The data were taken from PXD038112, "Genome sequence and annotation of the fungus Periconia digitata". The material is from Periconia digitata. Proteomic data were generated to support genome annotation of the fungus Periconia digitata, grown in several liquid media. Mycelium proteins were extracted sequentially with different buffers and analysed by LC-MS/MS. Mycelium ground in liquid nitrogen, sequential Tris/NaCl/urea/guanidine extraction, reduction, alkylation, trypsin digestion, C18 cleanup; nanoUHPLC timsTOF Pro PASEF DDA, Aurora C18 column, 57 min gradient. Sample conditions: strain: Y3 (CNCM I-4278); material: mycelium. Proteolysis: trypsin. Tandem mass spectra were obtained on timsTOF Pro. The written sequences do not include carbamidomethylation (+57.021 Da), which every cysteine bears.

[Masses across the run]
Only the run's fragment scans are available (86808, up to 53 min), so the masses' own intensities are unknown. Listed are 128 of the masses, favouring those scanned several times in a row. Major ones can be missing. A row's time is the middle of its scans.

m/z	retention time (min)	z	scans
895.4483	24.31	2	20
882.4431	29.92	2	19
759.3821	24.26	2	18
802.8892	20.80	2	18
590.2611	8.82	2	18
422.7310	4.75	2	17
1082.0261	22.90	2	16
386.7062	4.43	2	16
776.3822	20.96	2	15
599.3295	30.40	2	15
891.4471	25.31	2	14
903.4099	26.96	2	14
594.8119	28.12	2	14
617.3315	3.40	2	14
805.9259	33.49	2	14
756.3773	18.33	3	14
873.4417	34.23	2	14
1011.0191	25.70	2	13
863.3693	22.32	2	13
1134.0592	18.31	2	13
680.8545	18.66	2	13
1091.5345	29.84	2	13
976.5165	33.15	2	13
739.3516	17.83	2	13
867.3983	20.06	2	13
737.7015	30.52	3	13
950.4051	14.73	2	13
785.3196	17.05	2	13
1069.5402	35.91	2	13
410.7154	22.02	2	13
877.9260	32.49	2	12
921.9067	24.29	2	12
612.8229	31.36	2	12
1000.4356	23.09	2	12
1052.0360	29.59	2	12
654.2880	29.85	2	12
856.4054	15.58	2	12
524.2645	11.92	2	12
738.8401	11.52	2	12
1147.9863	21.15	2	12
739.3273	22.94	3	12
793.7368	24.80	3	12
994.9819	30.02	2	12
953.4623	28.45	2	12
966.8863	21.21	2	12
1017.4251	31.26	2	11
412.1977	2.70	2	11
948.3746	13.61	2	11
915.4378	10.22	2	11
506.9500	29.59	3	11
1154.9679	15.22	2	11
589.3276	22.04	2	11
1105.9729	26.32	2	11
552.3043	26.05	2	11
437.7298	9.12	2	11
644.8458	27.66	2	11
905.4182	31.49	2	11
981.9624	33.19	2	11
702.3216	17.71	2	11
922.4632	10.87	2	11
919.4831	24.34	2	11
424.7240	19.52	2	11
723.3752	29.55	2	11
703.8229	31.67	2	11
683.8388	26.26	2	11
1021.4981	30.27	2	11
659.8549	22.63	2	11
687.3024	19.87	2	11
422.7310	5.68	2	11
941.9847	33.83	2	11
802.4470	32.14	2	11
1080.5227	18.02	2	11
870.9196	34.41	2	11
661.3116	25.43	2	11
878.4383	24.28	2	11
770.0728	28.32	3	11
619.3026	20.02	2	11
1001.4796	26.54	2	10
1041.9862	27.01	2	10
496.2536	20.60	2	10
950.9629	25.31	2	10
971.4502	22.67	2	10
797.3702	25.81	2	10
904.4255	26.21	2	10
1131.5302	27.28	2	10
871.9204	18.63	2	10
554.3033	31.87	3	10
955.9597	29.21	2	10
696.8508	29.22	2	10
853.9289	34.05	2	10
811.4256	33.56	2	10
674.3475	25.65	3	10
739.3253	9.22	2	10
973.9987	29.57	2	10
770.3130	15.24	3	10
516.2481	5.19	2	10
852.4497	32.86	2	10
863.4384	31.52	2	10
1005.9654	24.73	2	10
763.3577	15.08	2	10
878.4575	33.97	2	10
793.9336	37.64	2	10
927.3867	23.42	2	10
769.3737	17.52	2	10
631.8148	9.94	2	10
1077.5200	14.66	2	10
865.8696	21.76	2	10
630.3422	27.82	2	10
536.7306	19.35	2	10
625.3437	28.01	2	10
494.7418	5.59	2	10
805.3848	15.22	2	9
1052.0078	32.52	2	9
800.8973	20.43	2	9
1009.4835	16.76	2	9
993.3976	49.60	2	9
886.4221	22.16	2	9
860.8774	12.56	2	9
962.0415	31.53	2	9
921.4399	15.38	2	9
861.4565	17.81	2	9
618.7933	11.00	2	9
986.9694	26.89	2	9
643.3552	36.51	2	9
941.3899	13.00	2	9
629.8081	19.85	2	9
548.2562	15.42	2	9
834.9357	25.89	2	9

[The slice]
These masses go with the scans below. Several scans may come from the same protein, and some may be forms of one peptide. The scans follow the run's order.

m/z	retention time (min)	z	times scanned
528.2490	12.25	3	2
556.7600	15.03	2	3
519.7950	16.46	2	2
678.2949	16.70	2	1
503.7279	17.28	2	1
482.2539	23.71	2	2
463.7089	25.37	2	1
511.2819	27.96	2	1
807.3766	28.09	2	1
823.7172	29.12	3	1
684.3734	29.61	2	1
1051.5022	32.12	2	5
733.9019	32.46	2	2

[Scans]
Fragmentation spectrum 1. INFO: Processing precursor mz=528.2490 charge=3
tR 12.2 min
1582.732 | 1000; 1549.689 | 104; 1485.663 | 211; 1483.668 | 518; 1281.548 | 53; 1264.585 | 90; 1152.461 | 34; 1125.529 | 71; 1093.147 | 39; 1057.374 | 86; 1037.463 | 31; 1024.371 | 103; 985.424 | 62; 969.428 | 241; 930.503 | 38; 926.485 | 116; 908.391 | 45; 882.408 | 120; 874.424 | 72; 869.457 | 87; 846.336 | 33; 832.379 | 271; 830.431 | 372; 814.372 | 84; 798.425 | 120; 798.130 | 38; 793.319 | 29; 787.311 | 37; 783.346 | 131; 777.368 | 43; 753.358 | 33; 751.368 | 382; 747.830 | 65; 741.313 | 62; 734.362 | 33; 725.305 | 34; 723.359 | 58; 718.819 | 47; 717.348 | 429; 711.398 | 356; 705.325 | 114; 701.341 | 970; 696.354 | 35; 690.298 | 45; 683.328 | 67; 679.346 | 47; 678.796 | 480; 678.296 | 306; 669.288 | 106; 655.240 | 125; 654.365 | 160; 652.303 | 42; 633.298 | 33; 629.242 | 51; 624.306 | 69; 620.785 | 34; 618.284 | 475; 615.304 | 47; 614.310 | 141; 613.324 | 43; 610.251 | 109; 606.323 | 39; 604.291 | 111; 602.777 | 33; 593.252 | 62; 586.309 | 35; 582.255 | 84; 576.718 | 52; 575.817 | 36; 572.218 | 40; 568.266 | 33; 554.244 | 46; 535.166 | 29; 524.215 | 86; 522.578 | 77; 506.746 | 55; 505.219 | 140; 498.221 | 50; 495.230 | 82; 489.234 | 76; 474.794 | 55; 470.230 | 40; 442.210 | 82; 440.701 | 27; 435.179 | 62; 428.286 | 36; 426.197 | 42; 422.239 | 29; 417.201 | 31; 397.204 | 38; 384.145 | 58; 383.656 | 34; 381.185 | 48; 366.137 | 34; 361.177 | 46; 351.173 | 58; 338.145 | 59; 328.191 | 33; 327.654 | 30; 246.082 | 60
Assigned peaks: 505.219 [y5], 604.291 [y6], 701.341 [y7], 351.173 [y7++], 832.379 [y8], 969.428 [y9], 1125.529 [y11], 620.785 [y12++], 678.296 [y13++], 1483.668 [y14], 495.230 [y14+++], 614.310 [b6], 751.368 [b7], 882.408 [b8], 1264.585 [b12], 690.298 [b13++], 718.819 [b14++], 683.328 [y7-H2O], 814.372 [y8-H2O], 669.288 [y13-H2O++], 498.221 [b5-NH3], 522.578 [p-NH3+++], 1582.732 [p], 678.796 [y13++ iso1]
Candidate: VKDDGVHMPVGEDGK
Estimated confidence: firm
From: Eukaryotic translation initiation factor 3 subunit B (PRT1, A0A9W4XS54)

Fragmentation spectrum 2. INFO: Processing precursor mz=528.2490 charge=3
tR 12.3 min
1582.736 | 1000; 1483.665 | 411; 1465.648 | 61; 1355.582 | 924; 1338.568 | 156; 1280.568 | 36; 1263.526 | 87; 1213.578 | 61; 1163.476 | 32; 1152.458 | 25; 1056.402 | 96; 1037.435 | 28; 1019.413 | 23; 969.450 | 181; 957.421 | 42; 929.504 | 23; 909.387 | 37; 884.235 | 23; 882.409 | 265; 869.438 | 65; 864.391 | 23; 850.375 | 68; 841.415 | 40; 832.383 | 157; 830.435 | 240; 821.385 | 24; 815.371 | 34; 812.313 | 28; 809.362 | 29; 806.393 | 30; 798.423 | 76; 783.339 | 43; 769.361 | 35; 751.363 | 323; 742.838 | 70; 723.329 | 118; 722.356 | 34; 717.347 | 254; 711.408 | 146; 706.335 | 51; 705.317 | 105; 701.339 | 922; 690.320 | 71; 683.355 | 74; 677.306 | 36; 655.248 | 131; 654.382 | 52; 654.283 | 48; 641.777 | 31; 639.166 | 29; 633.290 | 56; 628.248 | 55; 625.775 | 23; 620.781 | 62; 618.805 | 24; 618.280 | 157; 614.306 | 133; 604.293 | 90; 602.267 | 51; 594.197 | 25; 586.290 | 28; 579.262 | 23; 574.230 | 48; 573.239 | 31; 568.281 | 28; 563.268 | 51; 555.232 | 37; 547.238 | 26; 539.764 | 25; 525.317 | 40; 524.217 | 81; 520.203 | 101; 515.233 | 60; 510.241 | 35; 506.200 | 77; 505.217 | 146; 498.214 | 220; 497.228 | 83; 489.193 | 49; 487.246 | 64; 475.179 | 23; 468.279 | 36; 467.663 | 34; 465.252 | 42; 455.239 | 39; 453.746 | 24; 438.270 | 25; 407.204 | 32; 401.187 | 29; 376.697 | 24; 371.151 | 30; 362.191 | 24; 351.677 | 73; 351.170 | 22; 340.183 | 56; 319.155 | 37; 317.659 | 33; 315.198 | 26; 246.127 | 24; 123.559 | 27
The same precursor as scan 1 and at about the same time. The peaks in common include scan 1's y5, y6, y7, y7++, y8, y9, y12++ and y14.
Assigned peaks: 319.155 [y3], 505.217 [y5], 604.293 [y6], 701.339 [y7], 351.170 [y7++], 832.383 [y8], 969.450 [y9], 563.268 [y11++], 620.781 [y12++], 1355.582 [y13], 1483.665 [y14], 515.233 [b5], 614.306 [b6], 751.363 [b7], 882.409 [b8], 539.764 [b10++], 568.281 [b11++], 690.320 [b13++], 586.290 [y6-H2O], 815.371 [y8-NH3], 1338.568 [y13-NH3], 1465.648 [y14-H2O], 497.228 [b5-H2O], 498.214 [b5-NH3], 864.391 [b8-H2O], 315.198 [a3], 487.246 [a5], 1582.736 [p]
Candidate: VKDDGVHMPVGEDGK
Estimated confidence: firm
From: Eukaryotic translation initiation factor 3 subunit B (PRT1, A0A9W4XS54)

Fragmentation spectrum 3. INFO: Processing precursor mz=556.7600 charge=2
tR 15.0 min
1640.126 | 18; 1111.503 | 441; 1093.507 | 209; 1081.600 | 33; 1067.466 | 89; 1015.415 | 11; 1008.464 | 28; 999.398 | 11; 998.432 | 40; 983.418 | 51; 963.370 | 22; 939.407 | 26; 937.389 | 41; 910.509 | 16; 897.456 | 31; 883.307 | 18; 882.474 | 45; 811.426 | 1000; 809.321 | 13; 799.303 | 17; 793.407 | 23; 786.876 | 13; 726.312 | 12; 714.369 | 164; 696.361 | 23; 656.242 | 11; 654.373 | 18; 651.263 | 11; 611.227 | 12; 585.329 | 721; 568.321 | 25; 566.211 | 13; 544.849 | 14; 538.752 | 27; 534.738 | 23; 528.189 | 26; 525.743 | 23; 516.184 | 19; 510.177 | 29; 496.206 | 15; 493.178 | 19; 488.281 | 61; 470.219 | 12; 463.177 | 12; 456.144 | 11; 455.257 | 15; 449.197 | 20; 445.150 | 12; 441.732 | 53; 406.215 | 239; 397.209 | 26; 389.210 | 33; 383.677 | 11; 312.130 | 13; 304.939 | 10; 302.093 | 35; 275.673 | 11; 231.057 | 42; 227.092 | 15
Assigned peaks: 389.210 [y3], 488.281 [y4], 585.329 [y5], 714.369 [y6], 811.426 [y7], 406.215 [y7++], 441.732 [y8++], 231.057 [b2], 302.093 [b3], 528.189 [b5], 696.361 [y6-H2O], 793.407 [y7-H2O], 397.209 [y7-H2O++], 510.177 [b5-H2O]
Candidate: DDAPEPVVDR
Estimated confidence: firm
From: Eukaryotic translation initiation factor 3 subunit B (PRT1, A0A9W4XS54)

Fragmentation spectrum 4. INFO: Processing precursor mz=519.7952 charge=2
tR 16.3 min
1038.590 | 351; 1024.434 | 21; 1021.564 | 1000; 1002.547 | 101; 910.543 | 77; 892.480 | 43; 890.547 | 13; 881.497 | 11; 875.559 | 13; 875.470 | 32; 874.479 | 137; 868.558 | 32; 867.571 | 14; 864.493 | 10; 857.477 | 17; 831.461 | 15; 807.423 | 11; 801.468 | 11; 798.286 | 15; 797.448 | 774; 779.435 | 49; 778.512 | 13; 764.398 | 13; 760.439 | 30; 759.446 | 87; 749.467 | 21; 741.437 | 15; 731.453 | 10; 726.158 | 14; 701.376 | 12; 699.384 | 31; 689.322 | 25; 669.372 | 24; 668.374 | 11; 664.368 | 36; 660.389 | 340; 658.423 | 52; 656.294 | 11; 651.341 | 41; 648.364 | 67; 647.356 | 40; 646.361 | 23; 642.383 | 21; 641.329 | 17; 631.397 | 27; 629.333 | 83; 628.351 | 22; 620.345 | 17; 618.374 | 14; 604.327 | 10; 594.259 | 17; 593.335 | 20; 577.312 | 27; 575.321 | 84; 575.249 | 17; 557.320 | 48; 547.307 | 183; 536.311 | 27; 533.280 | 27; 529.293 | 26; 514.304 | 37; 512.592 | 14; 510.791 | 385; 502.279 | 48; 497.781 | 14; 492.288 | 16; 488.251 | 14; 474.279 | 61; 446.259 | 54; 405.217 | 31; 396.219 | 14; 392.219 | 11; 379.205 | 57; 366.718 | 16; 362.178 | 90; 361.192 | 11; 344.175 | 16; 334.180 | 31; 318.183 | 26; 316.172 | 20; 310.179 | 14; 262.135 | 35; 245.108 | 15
Assigned peaks: 262.135 [y2], 446.259 [y4], 547.307 [y5], 660.389 [y6], 797.448 [y7], 910.543 [y8], 379.205 [b3], 492.288 [b4], 593.335 [b5], 664.368 [b6], 892.480 [b8], 245.108 [y2-NH3], 529.293 [y5-H2O], 642.383 [y6-H2O], 779.435 [y7-H2O], 361.192 [b3-H2O], 362.178 [b3-NH3], 474.279 [b4-H2O], 575.321 [b5-H2O], 646.361 [b6-H2O], 647.356 [b6-NH3], 759.446 [b7-H2O], 760.439 [b7-NH3], 874.479 [b8-H2O], 875.470 [b8-NH3], 510.791 [p-H2O++], 1038.590 [p]
Candidate: QLHLTALDK
Estimated confidence: firm
From: Eukaryotic translation initiation factor 3 subunit B (PRT1, A0A9W4XS54)

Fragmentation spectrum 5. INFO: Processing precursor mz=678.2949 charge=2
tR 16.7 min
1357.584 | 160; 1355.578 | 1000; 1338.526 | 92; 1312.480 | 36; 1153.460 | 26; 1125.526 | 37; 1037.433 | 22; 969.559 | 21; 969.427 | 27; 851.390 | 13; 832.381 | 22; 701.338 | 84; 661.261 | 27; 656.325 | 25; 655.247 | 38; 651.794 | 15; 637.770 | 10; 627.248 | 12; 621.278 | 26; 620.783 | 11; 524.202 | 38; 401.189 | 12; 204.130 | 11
Against scan 1, the neutral mass is about 227.15 Da lighter. Shared peaks include scan 1's y7, y8, y9, y11 and y12++. Moved by the same mass: that scan's b8 to 655.247 (b6 here), b12 to 1037.433 (b10 here).
Assigned peaks: 204.130 [y2], 701.338 [y7], 832.381 [y8], 969.427 [y9], 1125.526 [y11], 620.783 [y12++], 524.202 [b5], 655.247 [b6], 1037.433 [b10], 627.248 [a6], 1355.578 [p]
Candidate: DDGVHMPVGEDGK
Estimated confidence: firm
From: Eukaryotic translation initiation factor 3 subunit B (PRT1, A0A9W4XS54)

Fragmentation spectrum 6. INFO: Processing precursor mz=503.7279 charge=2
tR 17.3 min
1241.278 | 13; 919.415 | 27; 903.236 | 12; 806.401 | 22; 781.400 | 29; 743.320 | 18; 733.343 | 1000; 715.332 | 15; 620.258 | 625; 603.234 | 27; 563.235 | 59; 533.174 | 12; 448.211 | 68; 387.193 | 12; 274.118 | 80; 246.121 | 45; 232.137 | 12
Assigned peaks: 232.137 [y2], 448.211 [y4], 563.235 [y5], 620.258 [y6], 733.343 [y7], 919.415 [y8], 274.118 [b2], 387.193 [b3], 603.234 [y6-NH3], 715.332 [y7-H2O], 246.121 [a2]
Candidate: SWLGDSEGR
Estimated confidence: firm
From: Eukaryotic translation initiation factor 3 subunit B (PRT1, A0A9W4XS54)

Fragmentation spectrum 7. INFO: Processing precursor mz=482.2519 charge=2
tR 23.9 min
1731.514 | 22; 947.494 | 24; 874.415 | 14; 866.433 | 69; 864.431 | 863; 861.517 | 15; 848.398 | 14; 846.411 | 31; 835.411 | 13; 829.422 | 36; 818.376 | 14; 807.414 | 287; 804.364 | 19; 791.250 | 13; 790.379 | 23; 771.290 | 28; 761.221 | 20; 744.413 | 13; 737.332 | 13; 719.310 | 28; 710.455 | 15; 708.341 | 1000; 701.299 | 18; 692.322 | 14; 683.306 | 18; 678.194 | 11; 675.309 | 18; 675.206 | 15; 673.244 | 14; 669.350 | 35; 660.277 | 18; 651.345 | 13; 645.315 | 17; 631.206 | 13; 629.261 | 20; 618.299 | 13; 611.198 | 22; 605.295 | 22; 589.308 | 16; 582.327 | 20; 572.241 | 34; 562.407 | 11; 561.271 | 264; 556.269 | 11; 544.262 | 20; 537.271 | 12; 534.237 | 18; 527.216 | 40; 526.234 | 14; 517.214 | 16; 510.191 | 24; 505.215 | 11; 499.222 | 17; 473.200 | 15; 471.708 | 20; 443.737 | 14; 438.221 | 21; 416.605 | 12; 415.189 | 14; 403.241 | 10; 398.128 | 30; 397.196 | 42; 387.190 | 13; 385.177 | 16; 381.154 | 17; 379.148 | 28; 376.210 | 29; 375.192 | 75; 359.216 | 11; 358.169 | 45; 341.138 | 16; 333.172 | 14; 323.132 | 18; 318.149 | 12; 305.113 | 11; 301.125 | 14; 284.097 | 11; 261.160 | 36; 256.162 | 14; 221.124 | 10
Assigned peaks: 261.160 [y2], 375.192 [y3], 561.271 [y4], 708.341 [y5], 807.414 [y6], 864.431 [y7], 256.162 [b3], 403.241 [b4], 589.308 [b5], 358.169 [y3-NH3], 544.262 [y4-NH3], 790.379 [y6-NH3], 301.125 [int(WN)]
Candidate: VGVFWNNK
Estimated confidence: firm
From: Eukaryotic translation initiation factor 3 subunit B (PRT1, A0A9W4XS54)

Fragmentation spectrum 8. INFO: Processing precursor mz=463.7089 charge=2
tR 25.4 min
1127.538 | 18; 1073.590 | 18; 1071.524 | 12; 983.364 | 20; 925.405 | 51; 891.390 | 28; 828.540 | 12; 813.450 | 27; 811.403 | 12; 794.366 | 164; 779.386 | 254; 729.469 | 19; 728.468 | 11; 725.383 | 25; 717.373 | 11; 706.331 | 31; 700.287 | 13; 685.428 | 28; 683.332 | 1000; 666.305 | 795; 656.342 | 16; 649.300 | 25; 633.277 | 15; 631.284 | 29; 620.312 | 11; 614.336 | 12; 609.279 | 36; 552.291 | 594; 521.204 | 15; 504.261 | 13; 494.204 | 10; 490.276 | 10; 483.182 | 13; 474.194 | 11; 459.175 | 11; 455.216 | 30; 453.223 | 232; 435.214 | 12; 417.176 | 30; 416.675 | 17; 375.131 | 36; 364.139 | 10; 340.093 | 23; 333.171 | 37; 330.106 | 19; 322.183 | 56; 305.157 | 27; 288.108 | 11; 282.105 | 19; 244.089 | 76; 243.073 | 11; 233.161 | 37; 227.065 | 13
Assigned peaks: 322.183 [y2], 453.223 [y3], 552.291 [y4], 683.332 [y5], 811.403 [y6], 244.089 [b2], 375.131 [b3], 474.194 [b4], 305.157 [y2-NH3], 435.214 [y3-H2O], 666.305 [y5-NH3], 794.366 [y6-NH3], 227.065 [b2-NH3]
Candidate: DQMVMFR
Estimated confidence: firm
From: Eukaryotic translation initiation factor 3 subunit B (PRT1, A0A9W4XS54)

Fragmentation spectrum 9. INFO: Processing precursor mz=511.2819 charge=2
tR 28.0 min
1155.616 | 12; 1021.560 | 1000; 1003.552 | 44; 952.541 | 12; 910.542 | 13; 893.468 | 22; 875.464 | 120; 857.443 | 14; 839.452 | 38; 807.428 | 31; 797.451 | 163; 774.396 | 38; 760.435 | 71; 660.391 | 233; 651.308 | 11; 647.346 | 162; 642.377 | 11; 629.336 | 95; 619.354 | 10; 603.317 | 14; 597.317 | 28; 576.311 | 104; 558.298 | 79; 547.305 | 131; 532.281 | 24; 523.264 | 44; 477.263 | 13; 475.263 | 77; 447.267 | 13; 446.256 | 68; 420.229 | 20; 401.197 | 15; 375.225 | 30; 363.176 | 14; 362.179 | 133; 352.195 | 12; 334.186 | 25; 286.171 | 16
Against scan 4, the neutral mass is about 17.03 Da lighter. Shared peaks include scan 4's y4, y5, y6, y7 and y8. Moved by the same mass: scan 4's b3 to 362.179, b4 to 475.263, b5 to 576.311, b6 to 647.346, b8 to 875.464.
Assigned peaks: 375.225 [y3], 446.256 [y4], 547.305 [y5], 660.391 [y6], 797.451 [y7], 910.542 [y8], 362.179 [b3], 475.263 [b4], 576.311 [b5], 647.346 [b6], 760.435 [b7], 875.464 [b8], 642.377 [y6-H2O], 447.267 [y8-NH3++], 558.298 [b5-H2O], 629.336 [b6-H2O], 857.443 [b8-H2O], 334.186 [a3], 619.354 [a6], 1021.560 [p], 352.195 [int(HLT)]
Candidate: (pyro)-QLHLTALDK
Estimated confidence: firm
From: Eukaryotic translation initiation factor 3 subunit B (PRT1, A0A9W4XS54)

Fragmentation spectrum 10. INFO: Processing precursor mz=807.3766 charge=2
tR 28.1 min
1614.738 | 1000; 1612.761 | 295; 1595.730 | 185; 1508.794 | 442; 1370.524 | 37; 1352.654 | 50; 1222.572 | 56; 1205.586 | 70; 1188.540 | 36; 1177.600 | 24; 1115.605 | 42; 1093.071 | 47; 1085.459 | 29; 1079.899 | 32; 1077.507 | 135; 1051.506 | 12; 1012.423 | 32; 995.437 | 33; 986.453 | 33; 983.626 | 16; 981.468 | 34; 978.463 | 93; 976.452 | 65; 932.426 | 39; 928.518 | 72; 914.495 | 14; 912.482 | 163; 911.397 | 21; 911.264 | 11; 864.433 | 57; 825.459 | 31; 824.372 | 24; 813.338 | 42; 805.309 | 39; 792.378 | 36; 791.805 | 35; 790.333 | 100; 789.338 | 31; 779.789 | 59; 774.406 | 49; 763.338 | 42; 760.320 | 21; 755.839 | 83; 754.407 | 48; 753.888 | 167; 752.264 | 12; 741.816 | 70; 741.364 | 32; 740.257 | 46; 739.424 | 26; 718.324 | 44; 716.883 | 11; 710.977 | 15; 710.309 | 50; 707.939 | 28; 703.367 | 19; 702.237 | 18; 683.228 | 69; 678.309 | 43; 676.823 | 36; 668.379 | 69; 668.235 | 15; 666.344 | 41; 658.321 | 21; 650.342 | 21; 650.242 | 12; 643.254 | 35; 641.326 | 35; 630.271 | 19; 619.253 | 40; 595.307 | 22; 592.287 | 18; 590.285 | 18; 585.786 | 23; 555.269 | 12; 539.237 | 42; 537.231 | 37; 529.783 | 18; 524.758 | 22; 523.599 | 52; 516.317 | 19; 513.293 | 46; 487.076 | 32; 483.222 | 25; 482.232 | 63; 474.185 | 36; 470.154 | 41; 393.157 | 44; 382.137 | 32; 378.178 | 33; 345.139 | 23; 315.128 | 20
Assigned peaks: 590.285 [y5], 703.367 [y6], 774.406 [y7], 976.452 [y9], 1077.507 [y10], 1205.586 [y11], 1352.654 [y12], 676.823 [y12++], 911.397 [b8], 1188.540 [y11-NH3], 741.364 [y13-H2O++]
Candidate: NFFQTDSALNETAR
Estimated confidence: good
From: WD repeat protein (PDIGIT_LOCUS6900, A0A9W4UDR7)

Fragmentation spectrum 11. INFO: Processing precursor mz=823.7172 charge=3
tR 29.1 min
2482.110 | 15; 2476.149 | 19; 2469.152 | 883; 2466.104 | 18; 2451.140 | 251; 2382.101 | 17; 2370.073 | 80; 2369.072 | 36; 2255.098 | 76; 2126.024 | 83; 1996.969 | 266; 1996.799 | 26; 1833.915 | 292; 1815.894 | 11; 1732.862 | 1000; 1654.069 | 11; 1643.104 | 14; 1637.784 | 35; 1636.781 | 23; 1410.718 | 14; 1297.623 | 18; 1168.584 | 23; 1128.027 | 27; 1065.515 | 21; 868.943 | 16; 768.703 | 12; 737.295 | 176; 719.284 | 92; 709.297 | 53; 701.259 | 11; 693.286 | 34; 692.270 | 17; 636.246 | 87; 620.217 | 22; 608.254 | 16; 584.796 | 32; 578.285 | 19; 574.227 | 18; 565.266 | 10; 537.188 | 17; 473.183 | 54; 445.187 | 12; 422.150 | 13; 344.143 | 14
Assigned peaks: 1168.584 [y9], 584.796 [y9++], 1297.623 [y10], 1410.718 [y11], 1732.862 [y14], 1833.915 [y15], 1996.969 [y16], 2126.024 [y17], 2255.098 [y18], 1128.027 [y18++], 2370.073 [y19], 344.143 [b3], 473.183 [b4], 636.246 [b5], 737.295 [b6], 1815.894 [y15-H2O], 719.284 [b6-H2O], 445.187 [a4], 608.254 [a5], 709.297 [a6], 2469.152 [p]
Candidate: VDEEYTPPQIEPFQQNEHLR
Estimated confidence: good
From: Eukaryotic translation initiation factor 3 subunit B (PRT1, A0A9W4XS54)

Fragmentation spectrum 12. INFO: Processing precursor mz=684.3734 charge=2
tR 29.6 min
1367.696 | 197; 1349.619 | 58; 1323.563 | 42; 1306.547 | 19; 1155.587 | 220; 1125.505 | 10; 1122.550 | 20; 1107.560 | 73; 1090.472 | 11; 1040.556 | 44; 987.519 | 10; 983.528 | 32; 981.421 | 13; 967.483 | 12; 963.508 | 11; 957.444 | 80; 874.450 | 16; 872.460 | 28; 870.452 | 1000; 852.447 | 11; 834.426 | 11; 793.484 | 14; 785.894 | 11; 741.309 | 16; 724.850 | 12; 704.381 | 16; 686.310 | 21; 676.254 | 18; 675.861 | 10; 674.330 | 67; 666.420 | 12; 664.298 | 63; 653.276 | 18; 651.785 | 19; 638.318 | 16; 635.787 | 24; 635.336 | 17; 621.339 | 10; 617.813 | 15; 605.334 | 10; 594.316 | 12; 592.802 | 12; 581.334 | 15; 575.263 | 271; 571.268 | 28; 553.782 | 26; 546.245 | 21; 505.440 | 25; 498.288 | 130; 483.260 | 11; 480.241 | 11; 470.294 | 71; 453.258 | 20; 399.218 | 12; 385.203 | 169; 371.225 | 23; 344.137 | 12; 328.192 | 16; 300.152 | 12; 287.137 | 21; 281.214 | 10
Assigned peaks: 575.263 [y5], 674.330 [y6], 870.452 [y8], 983.528 [y9], 1040.556 [y10], 1155.587 [y11], 328.192 [b3], 385.203 [b4], 498.288 [b5], 793.484 [b8], 852.447 [y8-H2O], 483.260 [y9-H2O++], 470.294 [a5], 675.861 [p-NH3++], 399.218 [int(IDGL)]
Candidate: VIDGLPVVPEDSK
Estimated confidence: firm
From: Eukaryotic translation initiation factor 3 subunit B (PRT1, A0A9W4XS54)

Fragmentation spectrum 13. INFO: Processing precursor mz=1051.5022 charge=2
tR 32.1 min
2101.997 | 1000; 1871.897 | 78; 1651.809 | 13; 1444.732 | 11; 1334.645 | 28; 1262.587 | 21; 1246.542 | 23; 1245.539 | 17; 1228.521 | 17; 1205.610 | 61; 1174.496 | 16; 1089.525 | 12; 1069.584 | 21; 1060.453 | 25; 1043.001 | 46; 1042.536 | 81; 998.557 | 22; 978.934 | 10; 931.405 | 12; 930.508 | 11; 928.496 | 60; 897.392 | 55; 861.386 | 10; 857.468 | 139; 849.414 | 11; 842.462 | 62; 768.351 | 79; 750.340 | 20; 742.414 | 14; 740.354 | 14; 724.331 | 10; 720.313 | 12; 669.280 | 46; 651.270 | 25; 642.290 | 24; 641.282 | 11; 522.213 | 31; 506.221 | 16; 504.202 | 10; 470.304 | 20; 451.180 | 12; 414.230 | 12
Assigned peaks: 857.468 [y9], 928.496 [y10], 1042.536 [y11], 1205.610 [y12], 1334.645 [y13], 1651.809 [y16], 1871.897 [y18], 451.180 [b4], 522.213 [b5], 669.280 [b6], 768.351 [b7], 897.392 [b8], 1060.453 [b9], 1174.496 [b10], 1245.539 [b11], 742.414 [y8-H2O], 504.202 [b5-H2O], 651.270 [b6-H2O], 750.340 [b7-H2O], 1228.521 [b11-NH3], 740.354 [a7], 1043.001 [p-NH3++], 2101.997 [p], 506.221 [int(VEYN)], 1246.542 [b11 iso1]
Candidate: TEGYAFVEYNAPSEAIAAAK
Estimated confidence: good
From: Eukaryotic translation initiation factor 3 subunit B (PRT1, A0A9W4XS54)

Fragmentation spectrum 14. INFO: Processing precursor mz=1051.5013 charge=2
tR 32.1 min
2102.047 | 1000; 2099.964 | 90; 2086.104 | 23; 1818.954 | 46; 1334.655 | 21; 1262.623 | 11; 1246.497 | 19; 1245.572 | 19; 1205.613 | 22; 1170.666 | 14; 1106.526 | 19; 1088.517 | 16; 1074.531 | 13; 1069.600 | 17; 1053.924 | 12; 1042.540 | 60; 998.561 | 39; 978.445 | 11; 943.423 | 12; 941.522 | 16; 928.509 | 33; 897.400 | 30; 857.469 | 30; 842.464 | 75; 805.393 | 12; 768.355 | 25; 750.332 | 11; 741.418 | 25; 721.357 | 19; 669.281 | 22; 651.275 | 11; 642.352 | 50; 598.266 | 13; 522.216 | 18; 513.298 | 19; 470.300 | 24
The same precursor as scan 13 and at about the same time. Shared peaks include that scan's b6, b7, b8, y9, y10, y11, y12 and y13.
Assigned peaks: 857.469 [y9], 928.509 [y10], 1042.540 [y11], 1205.613 [y12], 1334.655 [y13], 522.216 [b5], 669.281 [b6], 768.355 [b7], 897.400 [b8], 651.275 [b6-H2O]
Candidate: TEGYAFVEYNAPSEAIAAAK
Estimated confidence: good
From: Eukaryotic translation initiation factor 3 subunit B (PRT1, A0A9W4XS54)

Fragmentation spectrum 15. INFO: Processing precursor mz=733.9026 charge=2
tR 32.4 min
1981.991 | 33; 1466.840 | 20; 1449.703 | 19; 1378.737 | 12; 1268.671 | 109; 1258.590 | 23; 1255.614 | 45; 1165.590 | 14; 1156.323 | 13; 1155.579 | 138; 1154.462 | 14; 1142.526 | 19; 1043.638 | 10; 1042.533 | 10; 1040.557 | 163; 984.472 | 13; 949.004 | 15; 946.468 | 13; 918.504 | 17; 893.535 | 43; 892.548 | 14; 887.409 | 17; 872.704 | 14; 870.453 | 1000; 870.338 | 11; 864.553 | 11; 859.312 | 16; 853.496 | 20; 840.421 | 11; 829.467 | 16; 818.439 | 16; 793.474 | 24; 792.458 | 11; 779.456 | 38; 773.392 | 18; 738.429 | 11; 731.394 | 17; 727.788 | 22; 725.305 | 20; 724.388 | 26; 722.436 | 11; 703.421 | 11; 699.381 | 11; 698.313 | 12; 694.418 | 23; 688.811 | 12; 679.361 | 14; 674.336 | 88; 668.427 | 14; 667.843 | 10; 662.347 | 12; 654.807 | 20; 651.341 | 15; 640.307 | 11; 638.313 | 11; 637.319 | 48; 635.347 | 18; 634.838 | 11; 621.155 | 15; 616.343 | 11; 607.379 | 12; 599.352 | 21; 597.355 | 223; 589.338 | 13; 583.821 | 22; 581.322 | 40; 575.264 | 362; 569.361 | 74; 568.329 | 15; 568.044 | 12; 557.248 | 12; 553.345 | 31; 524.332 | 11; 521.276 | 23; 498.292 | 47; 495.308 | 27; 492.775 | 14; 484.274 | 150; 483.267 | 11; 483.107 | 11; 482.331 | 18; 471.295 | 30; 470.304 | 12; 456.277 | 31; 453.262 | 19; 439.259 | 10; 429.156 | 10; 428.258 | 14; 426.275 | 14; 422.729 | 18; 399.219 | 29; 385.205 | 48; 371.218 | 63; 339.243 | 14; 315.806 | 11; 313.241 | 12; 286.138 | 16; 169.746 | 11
Against scan 12, this peptide measures about 99.06 Da heavier. Recurring here: scan 12's y5, y6, y8, y10 and y11. Moved by the same mass: that scan's b4 to 484.274 (b5 here), b5 to 597.355 (b6 here), b8 to 892.548 (b9 here).
Assigned peaks: 575.264 [y5], 674.336 [y6], 773.392 [y7], 870.453 [y8], 1040.557 [y10], 1155.579 [y11], 1268.671 [y12], 634.838 [y12++], 484.274 [b5], 597.355 [b6], 694.418 [b7], 793.474 [b8], 892.548 [b9], 557.248 [y5-H2O], 483.267 [y9-H2O++], 456.277 [a5], 569.361 [a6], 864.553 [a9], 286.138 [int(IDG)], 385.205 [int(VIDG)], 399.219 [int(IDGL)], 429.156 [int(PEDS)], 637.319 [int(PVVPED)]
Candidate: VVIDGLPVVPEDSK
Estimated confidence: firm
From: Eukaryotic translation initiation factor 3 subunit B (PRT1, A0A9W4XS54)

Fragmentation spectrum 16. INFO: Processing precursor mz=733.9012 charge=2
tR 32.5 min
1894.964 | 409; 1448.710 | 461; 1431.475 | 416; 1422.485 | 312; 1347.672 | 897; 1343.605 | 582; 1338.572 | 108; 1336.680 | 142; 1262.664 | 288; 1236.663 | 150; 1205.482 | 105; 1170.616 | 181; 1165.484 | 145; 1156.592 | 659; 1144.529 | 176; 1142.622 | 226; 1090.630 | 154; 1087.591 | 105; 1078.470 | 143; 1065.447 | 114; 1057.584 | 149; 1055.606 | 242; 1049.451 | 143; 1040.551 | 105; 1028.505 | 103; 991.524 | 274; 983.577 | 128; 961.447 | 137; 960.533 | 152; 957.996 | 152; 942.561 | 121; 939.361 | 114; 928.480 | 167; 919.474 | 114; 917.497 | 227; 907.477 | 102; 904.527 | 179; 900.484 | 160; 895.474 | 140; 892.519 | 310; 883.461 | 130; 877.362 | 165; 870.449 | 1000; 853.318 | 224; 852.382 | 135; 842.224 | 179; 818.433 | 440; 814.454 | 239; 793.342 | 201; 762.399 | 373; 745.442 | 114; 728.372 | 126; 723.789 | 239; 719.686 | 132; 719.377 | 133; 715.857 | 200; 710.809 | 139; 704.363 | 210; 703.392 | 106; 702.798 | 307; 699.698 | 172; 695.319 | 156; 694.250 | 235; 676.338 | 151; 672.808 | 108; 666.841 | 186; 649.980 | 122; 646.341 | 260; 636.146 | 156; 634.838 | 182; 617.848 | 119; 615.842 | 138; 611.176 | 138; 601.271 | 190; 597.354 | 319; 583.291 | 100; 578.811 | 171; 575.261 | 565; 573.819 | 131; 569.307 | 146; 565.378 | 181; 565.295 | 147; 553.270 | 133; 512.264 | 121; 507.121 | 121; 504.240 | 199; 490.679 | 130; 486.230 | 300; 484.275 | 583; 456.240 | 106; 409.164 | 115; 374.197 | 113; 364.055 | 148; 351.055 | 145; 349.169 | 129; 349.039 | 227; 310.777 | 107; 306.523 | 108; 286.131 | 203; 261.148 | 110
The same precursor as scan 15 and at about the same time. Recurring here: scan 15's b5, b6, y5, y8, y10 and y12++.
Assigned peaks: 349.169 [y3], 575.261 [y5], 870.449 [y8], 1040.551 [y10], 634.838 [y12++], 484.275 [b5], 597.354 [b6], 512.264 [y10-NH3++]
Candidate: VVIDGLPVVPEDSK
Estimated confidence: fair
From: Eukaryotic translation initiation factor 3 subunit B (PRT1, A0A9W4XS54), if the peptide is right

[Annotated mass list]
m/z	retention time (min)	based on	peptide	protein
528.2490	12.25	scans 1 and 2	VKDDGVHMPVGEDGK	PRT1
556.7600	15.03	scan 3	DDAPEPVVDR	PRT1
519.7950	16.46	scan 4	QLHLTALDK	PRT1
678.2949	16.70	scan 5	DDGVHMPVGEDGK	PRT1
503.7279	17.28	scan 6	SWLGDSEGR	PRT1
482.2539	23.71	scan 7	VGVFWNNK	PRT1
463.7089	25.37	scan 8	DQMVMFR	PRT1
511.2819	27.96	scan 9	(pyro)-QLHLTALDK	PRT1
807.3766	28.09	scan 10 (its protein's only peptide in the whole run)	NFFQTDSALNETAR	WD repeat protein (A0A9W4UDR7) (rests on one peptide)
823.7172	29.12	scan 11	VDEEYTPPQIEPFQQNEHLR	PRT1
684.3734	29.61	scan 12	VIDGLPVVPEDSK	PRT1
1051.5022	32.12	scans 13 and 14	TEGYAFVEYNAPSEAIAAAK	PRT1
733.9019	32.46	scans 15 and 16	VVIDGLPVVPEDSK	PRT1

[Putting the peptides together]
- Scans 1, 2, 3, 4, 5, 6, 7, 8, 9, 11, 12, 13, 14 and 15: 11 peptides of Eukaryotic translation initiation factor 3 subunit B (PRT1, A0A9W4XS54). These scans cover residues 41-54, 71-114, 135-170 and 174-191 of its 737 residues. Scan 16 may belong here too.